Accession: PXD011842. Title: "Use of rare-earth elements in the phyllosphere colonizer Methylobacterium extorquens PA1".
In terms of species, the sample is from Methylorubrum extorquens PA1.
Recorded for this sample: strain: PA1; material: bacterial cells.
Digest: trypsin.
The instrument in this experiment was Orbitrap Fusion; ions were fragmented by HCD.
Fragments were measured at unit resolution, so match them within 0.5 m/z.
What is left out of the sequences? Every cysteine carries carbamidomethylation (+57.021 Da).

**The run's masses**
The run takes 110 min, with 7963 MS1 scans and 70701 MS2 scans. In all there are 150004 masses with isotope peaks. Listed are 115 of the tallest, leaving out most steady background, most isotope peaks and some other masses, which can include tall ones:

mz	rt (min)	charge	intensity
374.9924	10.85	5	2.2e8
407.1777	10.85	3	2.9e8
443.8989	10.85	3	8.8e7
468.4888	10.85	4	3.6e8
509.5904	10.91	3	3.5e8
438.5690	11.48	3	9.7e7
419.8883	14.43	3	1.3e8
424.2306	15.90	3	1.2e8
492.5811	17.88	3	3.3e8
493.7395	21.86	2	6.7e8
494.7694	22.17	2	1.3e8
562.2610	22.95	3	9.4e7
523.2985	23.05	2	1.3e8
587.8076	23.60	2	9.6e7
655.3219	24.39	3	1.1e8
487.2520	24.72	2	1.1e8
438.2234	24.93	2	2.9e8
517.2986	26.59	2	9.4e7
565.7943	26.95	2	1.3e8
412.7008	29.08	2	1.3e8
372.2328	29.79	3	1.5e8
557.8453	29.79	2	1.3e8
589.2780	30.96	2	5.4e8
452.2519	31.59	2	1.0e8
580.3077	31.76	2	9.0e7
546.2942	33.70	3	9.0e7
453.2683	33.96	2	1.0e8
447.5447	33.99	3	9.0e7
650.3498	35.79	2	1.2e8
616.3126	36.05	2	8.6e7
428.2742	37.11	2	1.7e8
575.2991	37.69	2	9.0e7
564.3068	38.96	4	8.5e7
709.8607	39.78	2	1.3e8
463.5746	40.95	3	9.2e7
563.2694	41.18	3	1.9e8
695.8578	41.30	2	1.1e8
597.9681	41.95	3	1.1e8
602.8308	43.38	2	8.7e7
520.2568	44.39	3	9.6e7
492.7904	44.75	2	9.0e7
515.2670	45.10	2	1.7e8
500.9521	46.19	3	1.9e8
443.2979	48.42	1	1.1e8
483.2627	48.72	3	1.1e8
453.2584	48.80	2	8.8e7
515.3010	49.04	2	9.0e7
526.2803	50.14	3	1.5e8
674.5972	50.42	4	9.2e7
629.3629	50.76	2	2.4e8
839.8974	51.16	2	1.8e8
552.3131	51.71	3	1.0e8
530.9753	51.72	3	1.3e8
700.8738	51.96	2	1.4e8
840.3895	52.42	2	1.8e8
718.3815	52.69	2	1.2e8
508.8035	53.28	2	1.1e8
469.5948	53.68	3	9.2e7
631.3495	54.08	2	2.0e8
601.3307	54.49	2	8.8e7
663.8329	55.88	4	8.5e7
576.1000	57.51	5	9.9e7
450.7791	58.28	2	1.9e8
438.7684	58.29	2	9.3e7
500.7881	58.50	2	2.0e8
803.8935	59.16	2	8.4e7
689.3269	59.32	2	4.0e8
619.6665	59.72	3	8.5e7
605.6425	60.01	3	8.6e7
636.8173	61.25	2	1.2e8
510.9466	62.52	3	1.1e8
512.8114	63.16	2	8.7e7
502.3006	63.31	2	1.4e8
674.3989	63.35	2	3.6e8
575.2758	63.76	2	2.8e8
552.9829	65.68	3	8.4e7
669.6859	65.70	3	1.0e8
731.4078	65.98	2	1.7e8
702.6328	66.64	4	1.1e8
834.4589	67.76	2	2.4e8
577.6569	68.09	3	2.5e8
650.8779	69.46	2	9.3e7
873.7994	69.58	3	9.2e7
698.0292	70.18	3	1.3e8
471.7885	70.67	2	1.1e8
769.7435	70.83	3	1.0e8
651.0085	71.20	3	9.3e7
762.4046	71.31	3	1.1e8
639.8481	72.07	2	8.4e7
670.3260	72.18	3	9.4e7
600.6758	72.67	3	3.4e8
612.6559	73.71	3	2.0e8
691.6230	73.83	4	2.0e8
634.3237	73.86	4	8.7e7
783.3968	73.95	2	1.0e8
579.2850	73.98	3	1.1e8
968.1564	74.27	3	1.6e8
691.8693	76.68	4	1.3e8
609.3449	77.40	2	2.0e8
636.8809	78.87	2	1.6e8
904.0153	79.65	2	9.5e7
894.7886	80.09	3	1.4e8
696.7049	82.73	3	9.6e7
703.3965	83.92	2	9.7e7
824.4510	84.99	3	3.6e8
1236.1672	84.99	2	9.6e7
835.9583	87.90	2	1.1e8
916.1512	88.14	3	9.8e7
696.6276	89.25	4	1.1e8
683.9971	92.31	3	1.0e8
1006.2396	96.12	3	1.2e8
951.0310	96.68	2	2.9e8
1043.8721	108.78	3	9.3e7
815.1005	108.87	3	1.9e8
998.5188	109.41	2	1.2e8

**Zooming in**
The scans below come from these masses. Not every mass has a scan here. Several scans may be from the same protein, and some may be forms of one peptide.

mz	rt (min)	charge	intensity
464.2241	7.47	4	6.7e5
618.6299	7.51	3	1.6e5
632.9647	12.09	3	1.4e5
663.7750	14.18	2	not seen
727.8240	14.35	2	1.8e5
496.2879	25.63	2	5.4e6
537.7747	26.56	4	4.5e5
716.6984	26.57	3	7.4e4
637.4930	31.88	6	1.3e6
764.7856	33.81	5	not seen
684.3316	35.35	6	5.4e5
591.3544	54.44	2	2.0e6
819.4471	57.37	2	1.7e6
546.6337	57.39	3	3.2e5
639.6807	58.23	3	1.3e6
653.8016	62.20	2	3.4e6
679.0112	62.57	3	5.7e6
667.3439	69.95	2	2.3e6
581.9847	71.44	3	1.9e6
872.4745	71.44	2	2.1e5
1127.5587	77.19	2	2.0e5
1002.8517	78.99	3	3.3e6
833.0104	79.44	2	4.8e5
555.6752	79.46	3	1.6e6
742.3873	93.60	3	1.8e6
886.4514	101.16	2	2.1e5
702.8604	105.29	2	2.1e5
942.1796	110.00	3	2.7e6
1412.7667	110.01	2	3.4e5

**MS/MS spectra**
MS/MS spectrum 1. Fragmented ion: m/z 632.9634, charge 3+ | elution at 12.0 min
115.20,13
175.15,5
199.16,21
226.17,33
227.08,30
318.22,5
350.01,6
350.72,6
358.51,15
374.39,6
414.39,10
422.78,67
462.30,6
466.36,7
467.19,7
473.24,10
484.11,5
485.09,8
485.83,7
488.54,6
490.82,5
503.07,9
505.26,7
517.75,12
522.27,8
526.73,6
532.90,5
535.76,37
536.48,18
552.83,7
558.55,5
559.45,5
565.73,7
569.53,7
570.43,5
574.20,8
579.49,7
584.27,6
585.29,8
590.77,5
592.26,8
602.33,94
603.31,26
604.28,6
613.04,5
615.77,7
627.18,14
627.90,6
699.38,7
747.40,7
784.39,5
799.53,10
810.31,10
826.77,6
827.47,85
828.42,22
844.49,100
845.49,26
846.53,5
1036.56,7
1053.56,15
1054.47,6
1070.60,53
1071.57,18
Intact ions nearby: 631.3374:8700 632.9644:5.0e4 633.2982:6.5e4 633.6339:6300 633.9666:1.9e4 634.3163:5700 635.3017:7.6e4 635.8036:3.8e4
Candidate peptides: not identified

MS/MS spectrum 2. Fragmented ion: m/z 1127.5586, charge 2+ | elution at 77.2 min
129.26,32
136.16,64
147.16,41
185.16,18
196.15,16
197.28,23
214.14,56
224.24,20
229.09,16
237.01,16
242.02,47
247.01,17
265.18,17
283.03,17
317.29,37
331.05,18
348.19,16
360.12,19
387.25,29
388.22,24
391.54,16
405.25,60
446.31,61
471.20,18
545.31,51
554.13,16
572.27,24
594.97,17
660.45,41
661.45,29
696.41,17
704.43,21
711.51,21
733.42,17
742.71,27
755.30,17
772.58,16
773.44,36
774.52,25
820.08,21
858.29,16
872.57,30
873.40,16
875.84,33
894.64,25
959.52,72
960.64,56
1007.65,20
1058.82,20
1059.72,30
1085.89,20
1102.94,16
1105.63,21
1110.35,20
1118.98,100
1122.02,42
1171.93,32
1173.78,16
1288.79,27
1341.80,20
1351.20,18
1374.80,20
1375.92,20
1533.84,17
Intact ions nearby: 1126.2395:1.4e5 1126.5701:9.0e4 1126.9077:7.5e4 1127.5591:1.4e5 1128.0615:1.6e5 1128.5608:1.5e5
Candidate peptides:
1. QLYTTNGTSN[Deamidated]DVSVIDVEGLK (75%)
2. QLYTTN[Deamidated]GTSNDVSVIDVEGLK (20%)
Positional isomers that this scan does not fully resolve.
Fragment ions for the first candidate:
parent-18^2 1118.98
y9 959.52
Imm-Y 136.16
y4 446.31
b3 405.25
a2 214.14
y9+i 960.64
y5 545.31
b2 242.02
y1 147.16
y6 660.45
y3 317.29
y7 773.44
y8 872.57
b3-18 387.25
y12 1288.79
b6-17 704.43
b2-18 224.24
y15 1533.84
y11 1173.78
y8+i 873.40

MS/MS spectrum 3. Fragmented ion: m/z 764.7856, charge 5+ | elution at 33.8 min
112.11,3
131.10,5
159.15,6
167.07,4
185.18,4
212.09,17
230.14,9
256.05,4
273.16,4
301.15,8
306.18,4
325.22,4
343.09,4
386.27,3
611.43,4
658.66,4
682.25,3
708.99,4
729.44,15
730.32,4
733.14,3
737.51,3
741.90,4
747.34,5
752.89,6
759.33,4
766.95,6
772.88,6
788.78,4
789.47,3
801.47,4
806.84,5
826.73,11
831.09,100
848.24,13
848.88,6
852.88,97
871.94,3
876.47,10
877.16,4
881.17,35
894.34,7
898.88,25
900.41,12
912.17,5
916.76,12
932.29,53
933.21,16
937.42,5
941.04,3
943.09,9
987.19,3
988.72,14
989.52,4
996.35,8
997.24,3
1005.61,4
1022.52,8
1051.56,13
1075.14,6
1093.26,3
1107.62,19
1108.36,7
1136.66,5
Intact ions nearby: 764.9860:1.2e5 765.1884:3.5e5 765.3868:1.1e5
Candidate peptides:
1. ASAALSPASTHQAAQQN[Deamidated]GHQPSHRPGPEPLLAPNAGPR (55%)
Fragment ions:
y24^3 852.88
y18^2 932.29
y32^3 1107.62
b3-18 212.09
y21^3 729.44
y28^3 or y10-17 988.72
y30^3 1051.56
y26^3 900.41
y25^3 876.47
y27^3 943.09
b3 230.14
y19^2 996.35
b4 301.15
b2 159.15
a2 131.10
y6^2 306.18
y6 611.43
y10 1005.61
y21^2 1093.26
y7 682.25

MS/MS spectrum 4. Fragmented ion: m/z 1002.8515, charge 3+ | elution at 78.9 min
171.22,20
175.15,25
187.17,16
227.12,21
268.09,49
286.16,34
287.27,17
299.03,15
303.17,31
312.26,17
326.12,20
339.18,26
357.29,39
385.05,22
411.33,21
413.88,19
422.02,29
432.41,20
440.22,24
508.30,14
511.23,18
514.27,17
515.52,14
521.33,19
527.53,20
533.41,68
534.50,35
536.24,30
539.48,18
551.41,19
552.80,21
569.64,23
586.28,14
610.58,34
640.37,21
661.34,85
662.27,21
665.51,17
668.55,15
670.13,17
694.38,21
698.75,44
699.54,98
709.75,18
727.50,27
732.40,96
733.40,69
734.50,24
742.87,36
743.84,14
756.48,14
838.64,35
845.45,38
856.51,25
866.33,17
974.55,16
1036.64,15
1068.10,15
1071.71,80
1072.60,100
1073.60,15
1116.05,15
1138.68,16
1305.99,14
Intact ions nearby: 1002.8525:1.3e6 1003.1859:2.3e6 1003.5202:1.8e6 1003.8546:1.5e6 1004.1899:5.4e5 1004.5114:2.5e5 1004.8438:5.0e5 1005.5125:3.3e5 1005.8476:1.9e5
Candidate peptides:
1. VSVVATGIEPALISADSPNNPEIAQTEQR (99%)
Fragment ions:
b22-18^2 1072.60
y6 732.40
y5 661.34
y9 1071.71
y4 533.41
a4 357.29
y7 845.45
b3 286.16
y2 303.17
b8 727.50
y1 175.15
b9 856.51
y5+i 662.27
b2 187.17
y8 974.55

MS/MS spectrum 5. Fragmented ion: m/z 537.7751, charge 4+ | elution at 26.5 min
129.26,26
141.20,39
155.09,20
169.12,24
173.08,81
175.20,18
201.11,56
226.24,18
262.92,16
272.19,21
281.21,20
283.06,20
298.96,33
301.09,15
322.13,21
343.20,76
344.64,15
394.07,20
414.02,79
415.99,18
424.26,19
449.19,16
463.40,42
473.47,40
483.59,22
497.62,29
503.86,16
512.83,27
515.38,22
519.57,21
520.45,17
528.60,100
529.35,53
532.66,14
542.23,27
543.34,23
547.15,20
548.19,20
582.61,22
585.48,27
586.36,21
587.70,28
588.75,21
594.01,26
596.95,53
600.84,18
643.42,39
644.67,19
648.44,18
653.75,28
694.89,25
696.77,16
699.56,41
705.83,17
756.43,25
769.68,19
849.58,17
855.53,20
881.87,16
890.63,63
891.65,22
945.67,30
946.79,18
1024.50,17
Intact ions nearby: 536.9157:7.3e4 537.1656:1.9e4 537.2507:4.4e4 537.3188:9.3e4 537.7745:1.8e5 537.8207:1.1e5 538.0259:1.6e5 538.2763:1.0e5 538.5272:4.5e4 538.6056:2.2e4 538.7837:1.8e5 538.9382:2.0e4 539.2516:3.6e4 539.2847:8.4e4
Candidate peptides:
1. AEPAPAMHHHDVVLTQAPAR (90%)
Fragment ions:
a2 173.08
y3 343.20
y16^2 890.63
b2 201.11
y6 643.42
y5 542.23
y7 756.43
y6^2 322.13
y8 855.53
y1 175.20
b13^2 696.77

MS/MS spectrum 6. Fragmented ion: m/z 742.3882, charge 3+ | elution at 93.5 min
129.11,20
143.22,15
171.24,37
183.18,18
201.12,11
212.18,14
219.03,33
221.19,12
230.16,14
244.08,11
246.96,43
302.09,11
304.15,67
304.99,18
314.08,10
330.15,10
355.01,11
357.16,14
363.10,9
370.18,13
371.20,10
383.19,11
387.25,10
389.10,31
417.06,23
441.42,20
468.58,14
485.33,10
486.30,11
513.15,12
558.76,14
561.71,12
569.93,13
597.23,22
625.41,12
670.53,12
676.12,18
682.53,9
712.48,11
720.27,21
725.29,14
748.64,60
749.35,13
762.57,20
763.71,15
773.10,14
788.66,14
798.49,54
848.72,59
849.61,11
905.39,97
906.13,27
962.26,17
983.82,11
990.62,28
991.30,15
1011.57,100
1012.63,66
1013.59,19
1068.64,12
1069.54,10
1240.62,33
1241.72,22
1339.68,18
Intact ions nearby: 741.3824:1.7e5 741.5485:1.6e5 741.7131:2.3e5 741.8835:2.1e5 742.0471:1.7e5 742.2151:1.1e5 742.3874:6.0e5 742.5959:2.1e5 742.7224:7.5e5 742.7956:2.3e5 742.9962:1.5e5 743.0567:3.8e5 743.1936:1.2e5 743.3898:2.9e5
Candidate peptides:
1. DMGILTVGVVTKPFQFEGMR (99%)
Fragment ions:
y8 1011.57
y16^2 905.39
b3 304.15
y8+i 1012.63
y13^2 748.64
y15^2 848.72
b2 246.96
y10 1240.62
a2 219.03
b4 417.06
y10+i 1241.72
y12^2 720.27
y11 1339.68
y6-18 749.35
y11^2 670.53
y3 363.10

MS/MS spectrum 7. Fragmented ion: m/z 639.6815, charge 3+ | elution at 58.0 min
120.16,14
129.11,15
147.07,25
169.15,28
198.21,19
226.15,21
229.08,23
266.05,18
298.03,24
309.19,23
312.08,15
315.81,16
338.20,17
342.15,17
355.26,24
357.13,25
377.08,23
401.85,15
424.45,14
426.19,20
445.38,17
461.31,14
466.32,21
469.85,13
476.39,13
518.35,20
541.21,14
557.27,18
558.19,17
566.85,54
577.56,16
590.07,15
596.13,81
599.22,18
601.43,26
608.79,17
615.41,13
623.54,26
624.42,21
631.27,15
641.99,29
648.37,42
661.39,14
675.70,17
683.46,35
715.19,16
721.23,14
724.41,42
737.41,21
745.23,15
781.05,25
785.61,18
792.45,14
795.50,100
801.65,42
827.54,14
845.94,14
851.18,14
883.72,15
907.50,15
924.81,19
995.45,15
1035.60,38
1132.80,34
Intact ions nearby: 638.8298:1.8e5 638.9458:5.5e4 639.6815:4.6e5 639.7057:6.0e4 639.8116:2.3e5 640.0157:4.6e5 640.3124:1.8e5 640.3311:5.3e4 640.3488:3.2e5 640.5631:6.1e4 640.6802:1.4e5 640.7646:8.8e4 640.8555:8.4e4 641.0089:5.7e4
Candidate peptides:
1. MPQISDLPPHTQAQILK (99%)
Fragment ions:
y16^3 596.13
y10^2 566.85
y13^2 724.41
y7 801.65
y9 1035.60
y10 1132.80
y11^2 623.54
b3 357.13
y14^2 781.05
y1 147.07
y3-18 355.26
b2 229.08
y9^2 518.35
b5 557.27
y1-18 129.11
y8^2 469.85

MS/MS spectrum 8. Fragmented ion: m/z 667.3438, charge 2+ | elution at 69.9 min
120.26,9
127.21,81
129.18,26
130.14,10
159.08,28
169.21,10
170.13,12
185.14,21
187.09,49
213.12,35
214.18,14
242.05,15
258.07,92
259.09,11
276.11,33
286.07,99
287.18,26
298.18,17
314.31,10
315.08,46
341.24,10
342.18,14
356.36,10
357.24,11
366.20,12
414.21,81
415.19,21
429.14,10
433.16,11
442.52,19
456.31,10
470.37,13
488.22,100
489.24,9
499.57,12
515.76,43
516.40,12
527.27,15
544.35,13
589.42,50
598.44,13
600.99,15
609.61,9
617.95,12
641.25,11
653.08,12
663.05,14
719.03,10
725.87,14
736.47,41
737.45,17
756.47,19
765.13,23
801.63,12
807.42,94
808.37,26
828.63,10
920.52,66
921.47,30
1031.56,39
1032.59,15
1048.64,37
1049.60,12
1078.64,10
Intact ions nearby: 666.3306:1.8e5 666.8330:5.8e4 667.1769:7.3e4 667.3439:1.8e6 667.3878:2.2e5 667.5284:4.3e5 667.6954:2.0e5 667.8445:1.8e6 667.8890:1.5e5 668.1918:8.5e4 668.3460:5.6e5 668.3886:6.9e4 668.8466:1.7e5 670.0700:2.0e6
Candidate peptides:
1. VWQLAFTPDEK (99%)
Fragment ions:
y4 488.22
b2 286.07
y7 807.42
a2 258.07
b3 414.21
y8 920.52
y5 589.42
y6 736.47
y9 1048.64
y2 276.11
y8+i 921.47
Imm-W 159.08
y1-18 129.18
y7+i 808.37
b3+i 415.19
y6+i 737.45
b4 527.27
b5 598.44
y9+i 1049.60
y10^2 617.95
Imm-F 120.26
y4+i 489.24

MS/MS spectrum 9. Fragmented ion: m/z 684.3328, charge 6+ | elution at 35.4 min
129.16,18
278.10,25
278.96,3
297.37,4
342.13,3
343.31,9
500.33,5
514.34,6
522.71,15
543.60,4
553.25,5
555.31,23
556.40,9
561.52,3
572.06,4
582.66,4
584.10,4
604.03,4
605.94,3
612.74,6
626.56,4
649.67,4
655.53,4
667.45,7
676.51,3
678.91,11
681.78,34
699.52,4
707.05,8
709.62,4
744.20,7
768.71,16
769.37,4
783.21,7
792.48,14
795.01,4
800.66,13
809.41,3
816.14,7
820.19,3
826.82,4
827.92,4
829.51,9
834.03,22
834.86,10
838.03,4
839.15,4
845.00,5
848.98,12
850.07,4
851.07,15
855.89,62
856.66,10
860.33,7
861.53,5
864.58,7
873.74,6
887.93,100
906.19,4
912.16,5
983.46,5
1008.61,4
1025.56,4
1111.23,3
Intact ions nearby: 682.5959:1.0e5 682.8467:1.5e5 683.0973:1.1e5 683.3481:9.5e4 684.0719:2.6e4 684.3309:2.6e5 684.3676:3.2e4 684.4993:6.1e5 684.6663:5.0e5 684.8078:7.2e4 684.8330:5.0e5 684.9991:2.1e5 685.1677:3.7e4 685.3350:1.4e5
Candidate peptides: none found

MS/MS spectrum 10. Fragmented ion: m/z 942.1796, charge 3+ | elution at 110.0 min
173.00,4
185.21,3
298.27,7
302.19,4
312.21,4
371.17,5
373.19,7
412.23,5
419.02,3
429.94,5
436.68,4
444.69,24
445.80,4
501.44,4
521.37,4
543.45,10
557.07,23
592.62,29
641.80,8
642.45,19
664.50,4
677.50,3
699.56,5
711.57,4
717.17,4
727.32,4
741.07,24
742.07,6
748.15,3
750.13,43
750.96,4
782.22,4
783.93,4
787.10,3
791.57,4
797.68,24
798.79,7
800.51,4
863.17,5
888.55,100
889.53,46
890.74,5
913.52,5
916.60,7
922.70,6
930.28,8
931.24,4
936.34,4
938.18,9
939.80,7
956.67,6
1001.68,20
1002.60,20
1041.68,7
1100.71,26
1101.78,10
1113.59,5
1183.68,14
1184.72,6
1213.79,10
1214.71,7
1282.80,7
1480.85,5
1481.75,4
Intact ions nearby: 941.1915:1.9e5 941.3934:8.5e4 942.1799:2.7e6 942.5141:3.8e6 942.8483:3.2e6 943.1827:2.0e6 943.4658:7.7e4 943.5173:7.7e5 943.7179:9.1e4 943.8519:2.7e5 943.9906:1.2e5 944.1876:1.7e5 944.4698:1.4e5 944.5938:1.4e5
Candidate peptides:
1. TAEAGIQELQAAVDTLIVIPNQNLFR (99%)
Fragment ions:
y7 888.55
y7+i 889.53
b15^2 750.13
b12^2 592.62
y9 1100.71
y7^2 444.69
b16-18^2 797.68
b15-18^2 741.07
b11^2 557.07
y8 1001.68
b12 1183.68
y10 1213.79
y9+i 1101.78
b6 543.45
b10 1041.68
b4 373.19
b13 1282.80
y10+i 1214.71
b12+i 1184.72
y17^2 956.67
b17^2 863.17
b5-18 412.23
b9 913.52
b15-18 1480.85
b14^2 699.56
b3 302.19
b8 800.51
b15-18+i 1481.75
y6 791.57
y8^2 501.44
b2 173.00
y5 677.50

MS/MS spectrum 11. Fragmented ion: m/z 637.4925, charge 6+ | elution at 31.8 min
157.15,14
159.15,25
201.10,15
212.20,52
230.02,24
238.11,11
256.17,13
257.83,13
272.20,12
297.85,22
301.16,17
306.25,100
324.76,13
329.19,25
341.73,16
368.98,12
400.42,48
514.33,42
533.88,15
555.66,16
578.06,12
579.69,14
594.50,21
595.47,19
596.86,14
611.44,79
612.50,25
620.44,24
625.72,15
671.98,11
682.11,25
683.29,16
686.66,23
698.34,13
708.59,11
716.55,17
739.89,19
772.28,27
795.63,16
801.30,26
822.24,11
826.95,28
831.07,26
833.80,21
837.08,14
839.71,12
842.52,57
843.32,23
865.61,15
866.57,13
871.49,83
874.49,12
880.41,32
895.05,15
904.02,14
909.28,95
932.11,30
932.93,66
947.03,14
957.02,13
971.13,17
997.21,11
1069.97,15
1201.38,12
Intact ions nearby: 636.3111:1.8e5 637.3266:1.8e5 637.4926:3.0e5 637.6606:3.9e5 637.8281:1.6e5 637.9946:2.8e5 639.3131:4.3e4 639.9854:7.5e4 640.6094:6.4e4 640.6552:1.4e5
Candidate peptides:
1. ASAALSPASTHQAAQQNGHQPSHRPGPEPLLAPNAGPR as its M+1 isotope (60%)
2. ASAALSPASTHQAAQQN[Deamidated]GHQPSHRPGPEPLLAPNAGPR (25%)
Either deamidation, or the instrument picked a heavier isotope.
Fragment ions for the first candidate:
y6^2 306.25
y6 611.44
b3-18 212.20
y4 400.42
y5 514.33
y18^2 932.11
y3 329.19
y6+i 612.50
b2 159.15
b3 230.02
b4 301.16
y7^2 341.73
y8 795.63
y1-18 157.15
y5^2 257.83
y2 272.20

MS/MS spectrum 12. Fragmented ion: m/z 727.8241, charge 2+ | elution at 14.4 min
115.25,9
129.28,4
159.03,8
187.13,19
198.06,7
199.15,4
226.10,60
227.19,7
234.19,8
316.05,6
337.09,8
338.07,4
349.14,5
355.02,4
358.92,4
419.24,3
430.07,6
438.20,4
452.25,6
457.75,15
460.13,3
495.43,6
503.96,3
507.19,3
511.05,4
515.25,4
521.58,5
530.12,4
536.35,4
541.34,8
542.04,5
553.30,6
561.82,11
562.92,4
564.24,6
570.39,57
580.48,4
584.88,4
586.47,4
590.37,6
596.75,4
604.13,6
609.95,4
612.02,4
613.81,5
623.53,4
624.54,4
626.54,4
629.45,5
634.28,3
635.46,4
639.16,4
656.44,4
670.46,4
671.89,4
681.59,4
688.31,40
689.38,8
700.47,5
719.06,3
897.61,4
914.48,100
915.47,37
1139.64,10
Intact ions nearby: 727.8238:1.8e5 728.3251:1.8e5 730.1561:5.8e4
Candidate peptides:
1. GEEPQPEPNQDSK (99%)
Fragment ions:
y8 914.48
y10^2 570.39
y6 688.31
y8+i 915.47
b2 187.13
y8^2 457.75
y10 1139.64
y2 234.19
a2 159.03
y6+i 689.38
b5 541.34
b3 316.05
y3 349.14
y6-18 670.46

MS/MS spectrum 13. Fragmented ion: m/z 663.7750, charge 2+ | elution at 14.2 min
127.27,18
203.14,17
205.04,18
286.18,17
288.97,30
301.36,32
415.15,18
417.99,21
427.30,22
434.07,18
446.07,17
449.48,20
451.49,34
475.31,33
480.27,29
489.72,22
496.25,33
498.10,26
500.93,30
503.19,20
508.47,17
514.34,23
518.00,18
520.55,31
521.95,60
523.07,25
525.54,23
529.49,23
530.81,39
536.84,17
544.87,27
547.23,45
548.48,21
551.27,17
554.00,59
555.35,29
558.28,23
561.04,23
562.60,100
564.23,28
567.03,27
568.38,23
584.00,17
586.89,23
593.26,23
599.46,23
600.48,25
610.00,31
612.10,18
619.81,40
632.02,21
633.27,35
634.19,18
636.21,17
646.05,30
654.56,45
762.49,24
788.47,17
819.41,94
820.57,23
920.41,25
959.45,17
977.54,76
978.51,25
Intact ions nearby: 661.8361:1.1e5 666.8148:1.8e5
Candidate peptides:
1. AMM[Oxidation]GTGEASGENR (95%)
Fragment ions:
y5 or y11^2 562.60
y8 819.41
y10 977.54
parent-18^2 654.56
b6-18 547.23
y6 633.27
y4 475.31
y10+i 978.51
y9 920.41
y7 762.49
y8+i 820.57
y6+i 634.19
b2 203.14
y10-18 959.45

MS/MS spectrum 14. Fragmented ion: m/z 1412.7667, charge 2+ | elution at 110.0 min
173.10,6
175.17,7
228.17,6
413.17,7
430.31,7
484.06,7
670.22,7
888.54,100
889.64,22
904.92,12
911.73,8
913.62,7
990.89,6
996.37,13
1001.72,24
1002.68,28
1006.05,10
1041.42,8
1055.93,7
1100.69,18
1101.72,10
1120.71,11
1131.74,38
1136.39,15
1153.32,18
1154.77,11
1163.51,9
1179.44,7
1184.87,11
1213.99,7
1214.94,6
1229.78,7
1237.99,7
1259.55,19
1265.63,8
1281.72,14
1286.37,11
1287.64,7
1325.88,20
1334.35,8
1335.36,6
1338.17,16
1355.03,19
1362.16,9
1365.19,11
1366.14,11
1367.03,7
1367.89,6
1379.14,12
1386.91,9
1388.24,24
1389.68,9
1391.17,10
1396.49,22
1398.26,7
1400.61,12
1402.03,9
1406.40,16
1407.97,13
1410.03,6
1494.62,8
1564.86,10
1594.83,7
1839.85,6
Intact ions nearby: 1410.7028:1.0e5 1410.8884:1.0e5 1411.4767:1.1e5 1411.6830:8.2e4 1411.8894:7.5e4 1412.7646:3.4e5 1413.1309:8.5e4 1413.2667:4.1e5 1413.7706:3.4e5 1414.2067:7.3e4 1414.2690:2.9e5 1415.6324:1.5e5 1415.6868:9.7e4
Same neutral mass as scan 10, in a different charge state and at about the same time. Shared peaks include scan 10's b2, b9, b10, y7, y8, y9 and y10.
Candidate peptides:
1. TAEAGIQELQAAVDTLIVIPNQNLFR (90%)
Fragment ions:
y7 888.54
y8 1001.72
y7+i 889.64
y9 1100.69
y9+i 1101.72
y25^2 1362.16
b13-17 1265.63
b10 1041.42
y10 1213.99
b5 430.31
b5-17 413.17
b16-17 1594.83
y1 175.17
b9 913.62
y10+i 1214.94
y12-18 1410.03
b2 173.10

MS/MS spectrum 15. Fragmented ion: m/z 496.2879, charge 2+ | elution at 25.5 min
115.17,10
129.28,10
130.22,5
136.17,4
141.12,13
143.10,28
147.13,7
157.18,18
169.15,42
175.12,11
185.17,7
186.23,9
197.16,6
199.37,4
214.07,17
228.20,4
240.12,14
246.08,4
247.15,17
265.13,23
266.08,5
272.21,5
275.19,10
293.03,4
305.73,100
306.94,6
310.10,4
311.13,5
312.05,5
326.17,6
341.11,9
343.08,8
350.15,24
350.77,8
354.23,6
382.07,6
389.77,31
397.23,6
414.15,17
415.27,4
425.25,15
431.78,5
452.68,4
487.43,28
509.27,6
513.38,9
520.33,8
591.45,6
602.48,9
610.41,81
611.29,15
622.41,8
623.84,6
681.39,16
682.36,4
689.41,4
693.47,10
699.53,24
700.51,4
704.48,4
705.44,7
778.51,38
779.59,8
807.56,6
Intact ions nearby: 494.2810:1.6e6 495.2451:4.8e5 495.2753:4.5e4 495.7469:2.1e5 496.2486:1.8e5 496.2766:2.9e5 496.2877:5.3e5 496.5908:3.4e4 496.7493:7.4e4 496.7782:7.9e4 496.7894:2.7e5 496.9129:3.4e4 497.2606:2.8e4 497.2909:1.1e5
Candidate peptides:
1. AAAPAPVAAPR (99%)
Fragment ions:
y6^2 305.73
y6 610.41
y8 778.51
y8^2 389.77
parent-18^2 487.43
b2 143.10
y1-18 157.18
b3 214.07
y4 414.15
y7 681.39
y9^2 425.25
y6+i 611.29
y1 175.12
a2 115.17
y5 513.38
a3 186.23
y3 343.08
y8+i 779.59
y4-17 397.23
a5 354.23
y3-17 326.17
b4 311.13
y2 272.21
y4+i 415.27
y7+i 682.36

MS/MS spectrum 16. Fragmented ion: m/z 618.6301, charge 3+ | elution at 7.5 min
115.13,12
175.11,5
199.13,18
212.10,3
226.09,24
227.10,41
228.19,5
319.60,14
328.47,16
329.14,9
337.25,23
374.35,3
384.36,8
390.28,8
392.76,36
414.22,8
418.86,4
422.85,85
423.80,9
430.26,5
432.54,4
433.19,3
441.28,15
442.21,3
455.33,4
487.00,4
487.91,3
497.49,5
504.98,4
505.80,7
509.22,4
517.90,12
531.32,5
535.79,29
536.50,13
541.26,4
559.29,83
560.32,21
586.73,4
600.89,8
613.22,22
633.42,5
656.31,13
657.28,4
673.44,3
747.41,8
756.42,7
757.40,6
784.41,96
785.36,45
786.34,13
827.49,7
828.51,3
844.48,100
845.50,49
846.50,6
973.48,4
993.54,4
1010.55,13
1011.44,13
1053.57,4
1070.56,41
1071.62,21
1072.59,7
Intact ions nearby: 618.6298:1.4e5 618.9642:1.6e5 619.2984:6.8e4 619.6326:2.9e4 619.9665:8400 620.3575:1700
Candidate peptides:
1. SRGEEPQPEPNQDSKR (99%)
Fragment ions:
y7 844.48
b7 784.41
y7^2 422.85
b5 559.29
y7+i 845.50
b7+i 785.36
b2-17 227.10
y9 1070.56
b7^2 392.76
y9^2 535.79
b2-18 226.09
y9+i 1071.62
b5+i 560.32
b8^2 441.28
b9 1010.55
b6 656.31
b6^2 329.14
y6 747.41
y3 390.28
y7-17 827.49
b9^2 505.80
a7 756.42
a5 531.32
y5 633.42
b4 430.26
y1 175.11
b6+i 657.28
b5-18 541.26
y9-17 1053.57
y8 973.48
y7-17+i 828.51
y6^2 374.35

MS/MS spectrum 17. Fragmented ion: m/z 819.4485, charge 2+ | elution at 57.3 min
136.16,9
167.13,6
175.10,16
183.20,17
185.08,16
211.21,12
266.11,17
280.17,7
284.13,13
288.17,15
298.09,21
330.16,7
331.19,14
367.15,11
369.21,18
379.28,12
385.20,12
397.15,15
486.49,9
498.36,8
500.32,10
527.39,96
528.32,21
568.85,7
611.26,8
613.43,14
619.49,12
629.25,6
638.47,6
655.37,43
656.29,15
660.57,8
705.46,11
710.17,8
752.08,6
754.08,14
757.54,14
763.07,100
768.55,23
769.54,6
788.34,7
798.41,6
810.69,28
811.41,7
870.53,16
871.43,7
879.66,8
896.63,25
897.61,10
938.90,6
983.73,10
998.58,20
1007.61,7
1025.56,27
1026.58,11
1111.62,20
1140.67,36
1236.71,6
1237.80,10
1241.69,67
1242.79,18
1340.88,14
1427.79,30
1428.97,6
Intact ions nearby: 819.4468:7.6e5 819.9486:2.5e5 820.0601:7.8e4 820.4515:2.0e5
Candidate peptides:
1. IPSVTDEQIQPVGVR (99%)
Fragment ions:
y14^2 763.07
y5 527.39
y11 1241.69
y6 655.37
y10 1140.67
y13 1427.79
parent-18^2 810.69
y9 1025.56
y8 896.63
y7 768.55
b3 298.09
y5+i 528.32
b10 1111.62
y11+i 1242.79
a4 369.21
a2 183.20
b8 870.53
y1 175.10
b4 397.15
y6+i 656.29
y14-18^2 754.08
b6 613.43
y3 331.19
y12 1340.88
b4-18 379.28
b2 211.21
y9+i 1026.58
y8+i 897.61
b9 983.73
y8-17 879.66
b5 498.36
b3-18 280.17
b8+i 871.43
y9-18 1007.61
y6-17 638.47
y13+i 1428.97
y7+i 769.54

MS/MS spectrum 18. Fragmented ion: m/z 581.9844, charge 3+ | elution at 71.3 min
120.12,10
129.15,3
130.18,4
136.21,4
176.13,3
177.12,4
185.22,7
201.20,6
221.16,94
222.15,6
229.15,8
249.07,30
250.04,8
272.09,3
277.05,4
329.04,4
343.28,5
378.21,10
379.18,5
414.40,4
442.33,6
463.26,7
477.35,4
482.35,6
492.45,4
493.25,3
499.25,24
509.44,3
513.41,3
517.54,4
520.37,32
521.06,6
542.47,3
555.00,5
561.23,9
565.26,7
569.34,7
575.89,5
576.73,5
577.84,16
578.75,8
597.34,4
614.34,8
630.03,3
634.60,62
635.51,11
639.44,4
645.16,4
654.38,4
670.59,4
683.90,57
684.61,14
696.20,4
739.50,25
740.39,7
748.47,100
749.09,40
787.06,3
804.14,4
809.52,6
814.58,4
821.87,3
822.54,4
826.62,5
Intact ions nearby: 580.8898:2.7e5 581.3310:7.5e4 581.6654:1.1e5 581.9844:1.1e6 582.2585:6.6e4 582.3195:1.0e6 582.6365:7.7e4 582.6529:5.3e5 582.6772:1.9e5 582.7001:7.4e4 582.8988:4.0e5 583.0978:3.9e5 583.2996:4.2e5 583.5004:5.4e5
Candidate peptides:
1. TFEVIDNVLVDARPR (99%)
Fragment ions:
y13^2 748.47
a2 221.16
y11^2 634.60
y12^2 683.90
y9^2 520.37
b2 249.07
y13-18^2 739.50
y4 499.25
y10^2 577.84
Imm-F 120.12
b3 378.21
y7 826.62
b4 477.35
y2 272.09

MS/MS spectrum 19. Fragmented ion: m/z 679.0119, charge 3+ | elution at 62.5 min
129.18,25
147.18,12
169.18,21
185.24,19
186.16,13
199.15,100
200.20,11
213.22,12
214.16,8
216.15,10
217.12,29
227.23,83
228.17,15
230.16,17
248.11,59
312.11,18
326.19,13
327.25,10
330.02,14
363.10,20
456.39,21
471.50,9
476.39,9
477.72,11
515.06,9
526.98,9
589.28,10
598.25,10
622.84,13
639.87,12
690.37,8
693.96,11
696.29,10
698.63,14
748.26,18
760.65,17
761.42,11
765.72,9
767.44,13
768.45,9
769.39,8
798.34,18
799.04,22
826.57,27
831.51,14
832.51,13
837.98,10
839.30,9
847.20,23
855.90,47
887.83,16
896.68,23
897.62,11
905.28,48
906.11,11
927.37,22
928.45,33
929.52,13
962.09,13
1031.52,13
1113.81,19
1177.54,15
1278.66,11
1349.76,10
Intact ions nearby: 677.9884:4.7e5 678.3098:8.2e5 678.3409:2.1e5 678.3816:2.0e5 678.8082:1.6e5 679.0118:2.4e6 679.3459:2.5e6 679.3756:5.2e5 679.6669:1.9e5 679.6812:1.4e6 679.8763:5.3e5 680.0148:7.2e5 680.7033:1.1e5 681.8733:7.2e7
Candidate peptides:
1. ILVNTSETTNMAHFIDTK (99%)
Fragment ions:
a2 199.15
b2 227.23
y2 248.11
y16^2 905.28
y1-18 129.18
y3 363.10
y13^2 748.26
y14^2 798.34
y5^2 312.11
y2-18 230.16
y10 1177.54
y7 831.51
b3 326.19
y1 147.18
y11^2 639.87
y11 1278.66
y10^2 589.28
y4 476.39

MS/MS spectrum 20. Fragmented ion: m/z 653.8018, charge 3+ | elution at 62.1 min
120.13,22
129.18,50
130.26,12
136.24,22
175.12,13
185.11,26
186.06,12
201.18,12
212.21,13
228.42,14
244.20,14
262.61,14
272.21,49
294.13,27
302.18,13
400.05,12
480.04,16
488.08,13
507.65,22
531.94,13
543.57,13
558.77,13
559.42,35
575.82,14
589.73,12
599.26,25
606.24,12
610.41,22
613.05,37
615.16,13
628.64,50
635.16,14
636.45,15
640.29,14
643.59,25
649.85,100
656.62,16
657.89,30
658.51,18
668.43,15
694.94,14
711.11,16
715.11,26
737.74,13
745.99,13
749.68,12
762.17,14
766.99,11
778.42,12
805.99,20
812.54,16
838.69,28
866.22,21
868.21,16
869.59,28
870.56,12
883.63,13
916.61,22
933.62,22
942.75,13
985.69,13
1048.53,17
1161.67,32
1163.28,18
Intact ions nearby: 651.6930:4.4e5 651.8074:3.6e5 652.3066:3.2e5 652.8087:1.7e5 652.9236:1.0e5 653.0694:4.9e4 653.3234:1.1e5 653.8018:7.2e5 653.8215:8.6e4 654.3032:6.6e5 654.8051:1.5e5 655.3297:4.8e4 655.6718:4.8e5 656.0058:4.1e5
Candidate peptides: no reliable match

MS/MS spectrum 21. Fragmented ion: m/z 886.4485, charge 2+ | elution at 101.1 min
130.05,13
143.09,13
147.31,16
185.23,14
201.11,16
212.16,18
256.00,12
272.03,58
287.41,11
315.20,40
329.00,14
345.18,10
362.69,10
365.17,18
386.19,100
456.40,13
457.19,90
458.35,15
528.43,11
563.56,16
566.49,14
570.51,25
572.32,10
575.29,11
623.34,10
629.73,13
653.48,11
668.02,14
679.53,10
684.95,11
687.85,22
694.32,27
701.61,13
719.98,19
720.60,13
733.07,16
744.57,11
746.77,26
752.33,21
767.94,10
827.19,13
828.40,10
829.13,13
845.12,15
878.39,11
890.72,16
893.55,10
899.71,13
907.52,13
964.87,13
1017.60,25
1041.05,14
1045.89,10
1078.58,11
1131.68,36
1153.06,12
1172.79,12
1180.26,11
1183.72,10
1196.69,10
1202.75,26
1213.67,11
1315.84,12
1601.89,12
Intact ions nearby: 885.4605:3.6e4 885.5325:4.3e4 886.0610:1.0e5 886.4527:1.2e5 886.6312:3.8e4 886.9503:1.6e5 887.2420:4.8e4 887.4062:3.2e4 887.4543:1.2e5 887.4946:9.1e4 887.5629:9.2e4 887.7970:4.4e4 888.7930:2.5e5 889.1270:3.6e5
Candidate peptides:
1. [Carbamyl]-AAEAAIANPLLDDVSMK (80%)
Fragment ions:
b4 386.19
b5 457.19
b3 315.20
y10 1131.68
y6 694.32
y11 1202.75
y9 1017.60
b6 570.51
y3 365.17
y1 147.31
b5+i 458.35
y10^2 566.49
y12 1315.84
b11 1078.58
b7-18 623.34

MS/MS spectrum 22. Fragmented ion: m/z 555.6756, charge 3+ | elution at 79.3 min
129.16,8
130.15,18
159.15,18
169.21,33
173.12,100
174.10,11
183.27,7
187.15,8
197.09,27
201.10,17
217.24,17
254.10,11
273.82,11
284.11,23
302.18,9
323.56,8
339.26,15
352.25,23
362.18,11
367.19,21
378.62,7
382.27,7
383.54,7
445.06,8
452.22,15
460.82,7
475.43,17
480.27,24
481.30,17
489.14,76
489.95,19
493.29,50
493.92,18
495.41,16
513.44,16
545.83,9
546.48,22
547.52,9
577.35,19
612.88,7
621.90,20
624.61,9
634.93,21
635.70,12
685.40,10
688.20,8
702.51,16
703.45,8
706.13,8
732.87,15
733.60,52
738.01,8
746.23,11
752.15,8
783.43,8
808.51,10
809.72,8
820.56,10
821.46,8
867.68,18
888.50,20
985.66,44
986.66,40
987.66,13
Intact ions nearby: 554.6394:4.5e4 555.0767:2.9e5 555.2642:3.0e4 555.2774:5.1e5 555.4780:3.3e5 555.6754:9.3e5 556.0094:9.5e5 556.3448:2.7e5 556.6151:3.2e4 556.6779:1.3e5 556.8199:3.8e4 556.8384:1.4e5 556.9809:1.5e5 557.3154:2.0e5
Candidate peptides:
1. SIPVGLLPWGVAISKK (99%)
Fragment ions:
a2 173.12
y14^3 489.14
y9^2 493.29
y9 985.66
y5 546.48
y12^2 634.93
y10^3 367.19
y8 888.50
y1-17 130.15
Imm-W 159.15
b2 201.10
y4 475.43
y7 702.51
y14^2 732.87
y5^2 273.82
y3 362.18
y7-17 685.40
y5+i 547.52
y1-18 129.16
y8^2 445.06
y7+i 703.45
b2-18 183.27

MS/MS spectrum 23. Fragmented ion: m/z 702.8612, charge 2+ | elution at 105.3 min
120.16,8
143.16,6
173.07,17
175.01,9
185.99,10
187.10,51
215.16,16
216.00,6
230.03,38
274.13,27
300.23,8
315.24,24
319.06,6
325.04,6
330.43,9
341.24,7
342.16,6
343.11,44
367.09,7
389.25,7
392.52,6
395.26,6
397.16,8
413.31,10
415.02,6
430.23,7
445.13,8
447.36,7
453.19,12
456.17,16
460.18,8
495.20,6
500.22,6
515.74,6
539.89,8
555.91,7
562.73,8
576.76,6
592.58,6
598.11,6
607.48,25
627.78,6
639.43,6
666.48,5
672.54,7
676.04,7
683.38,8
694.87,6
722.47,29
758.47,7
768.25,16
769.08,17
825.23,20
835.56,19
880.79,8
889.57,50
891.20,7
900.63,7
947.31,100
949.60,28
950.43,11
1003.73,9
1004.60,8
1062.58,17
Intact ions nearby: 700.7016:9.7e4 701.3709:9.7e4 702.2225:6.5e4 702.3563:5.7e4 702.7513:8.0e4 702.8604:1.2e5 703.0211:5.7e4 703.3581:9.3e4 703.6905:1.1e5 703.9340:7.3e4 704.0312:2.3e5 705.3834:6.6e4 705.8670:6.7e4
Candidate peptides:
1. [Carbamyl]-EGLINLDFADVR (90%)
Fragment ions:
b3 343.11
b2 230.03
y6 722.47
y8 949.60
y2 274.13
y5 607.48
a3 315.24
y7 835.56
b1 173.07
y9 1062.58
b4 456.17
y8+i 950.43
y1 175.01
y4 460.18
Imm-F 120.16
b6 683.38
y3 389.25
b3-18 325.04
b6-17 666.48

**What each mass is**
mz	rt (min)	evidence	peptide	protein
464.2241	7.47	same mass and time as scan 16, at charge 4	SRGEEPQPEPNQDSKR	ftsZ
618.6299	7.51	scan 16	SRGEEPQPEPNQDSKR	ftsZ
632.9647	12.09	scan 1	unknown	-
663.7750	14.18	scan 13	AMM[Oxidation]GTGEASGENR	ftsZ
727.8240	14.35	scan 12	GEEPQPEPNQDSK	ftsZ
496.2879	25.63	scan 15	AAAPAPVAAPR	ftsZ
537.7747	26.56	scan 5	AEPAPAMHHHDVVLTQAPAR	ftsZ
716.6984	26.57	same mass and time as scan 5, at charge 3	AEPAPAMHHHDVVLTQAPAR	ftsZ
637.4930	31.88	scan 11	ASAALSPASTHQAAQQNGHQPSHRPGPEPLLAPNAGPR as its M+1 isotope (uncertain)	ftsZ
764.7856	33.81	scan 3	ASAALSPASTHQAAQQN[Deamidated]GHQPSHRPGPEPLLAPNAGPR (uncertain)	ftsZ, if the peptide is right
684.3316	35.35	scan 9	unknown	-
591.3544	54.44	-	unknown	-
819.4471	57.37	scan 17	IPSVTDEQIQPVGVR	40-residue YVTN family beta-propeller repeat protein (Q8GEK5)
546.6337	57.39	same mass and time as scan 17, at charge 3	IPSVTDEQIQPVGVR	40-residue YVTN family beta-propeller repeat protein (Q8GEK5)
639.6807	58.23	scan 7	MPQISDLPPHTQAQILK	ftsZ
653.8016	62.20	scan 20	unknown	-
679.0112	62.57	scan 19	ILVNTSETTNMAHFIDTK	40-residue YVTN family beta-propeller repeat protein (Q8GEK5)
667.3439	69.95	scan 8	VWQLAFTPDEK	40-residue YVTN family beta-propeller repeat protein (Q8GEK5)
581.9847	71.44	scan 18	TFEVIDNVLVDARPR	40-residue YVTN family beta-propeller repeat protein (Q8GEK5)
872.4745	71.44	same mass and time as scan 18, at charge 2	TFEVIDNVLVDARPR	40-residue YVTN family beta-propeller repeat protein (Q8GEK5)
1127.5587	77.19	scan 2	QLYTTNGTSN[Deamidated]DVSVIDVEGLK (site uncertain)	40-residue YVTN family beta-propeller repeat protein (Q8GEK5)
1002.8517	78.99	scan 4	VSVVATGIEPALISADSPNNPEIAQTEQR	ftsZ
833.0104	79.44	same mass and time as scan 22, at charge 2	SIPVGLLPWGVAISKK	40-residue YVTN family beta-propeller repeat protein (Q8GEK5)
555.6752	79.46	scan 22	SIPVGLLPWGVAISKK	40-residue YVTN family beta-propeller repeat protein (Q8GEK5)
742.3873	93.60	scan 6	DMGILTVGVVTKPFQFEGMR	ftsZ
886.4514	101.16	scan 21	[Carbamyl]-AAEAAIANPLLDDVSMK (uncertain)	ftsZ, if the peptide is right
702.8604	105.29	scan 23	[Carbamyl]-EGLINLDFADVR	ftsZ
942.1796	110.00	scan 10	TAEAGIQELQAAVDTLIVIPNQNLFR	ftsZ
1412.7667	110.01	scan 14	TAEAGIQELQAAVDTLIVIPNQNLFR	ftsZ

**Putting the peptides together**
- Scans 2, 8, 17, 18, 19 and 22: 6 peptides of 40-residue YVTN family beta-propeller repeat protein (Q8GEK5, Methylorubrum extorquens). These scans cover residues 155-187, 226-240, 278-309 and 313-328 of its 328 residues.
- Scans 4, 5, 6, 7, 10, 11, 12, 13, 14, 15, 16 and 23: 11 peptides of Cell division protein FtsZ (ftsZ, A0AAX3WBU7, Methylorubrum extorquens). These scans cover residues 126-145, 149-174, 207-218, 227-239, 312-340, 356-393, 407-426, 464-496 and 525-535 of its 585 residues. Scans 3 and 21 may belong here too.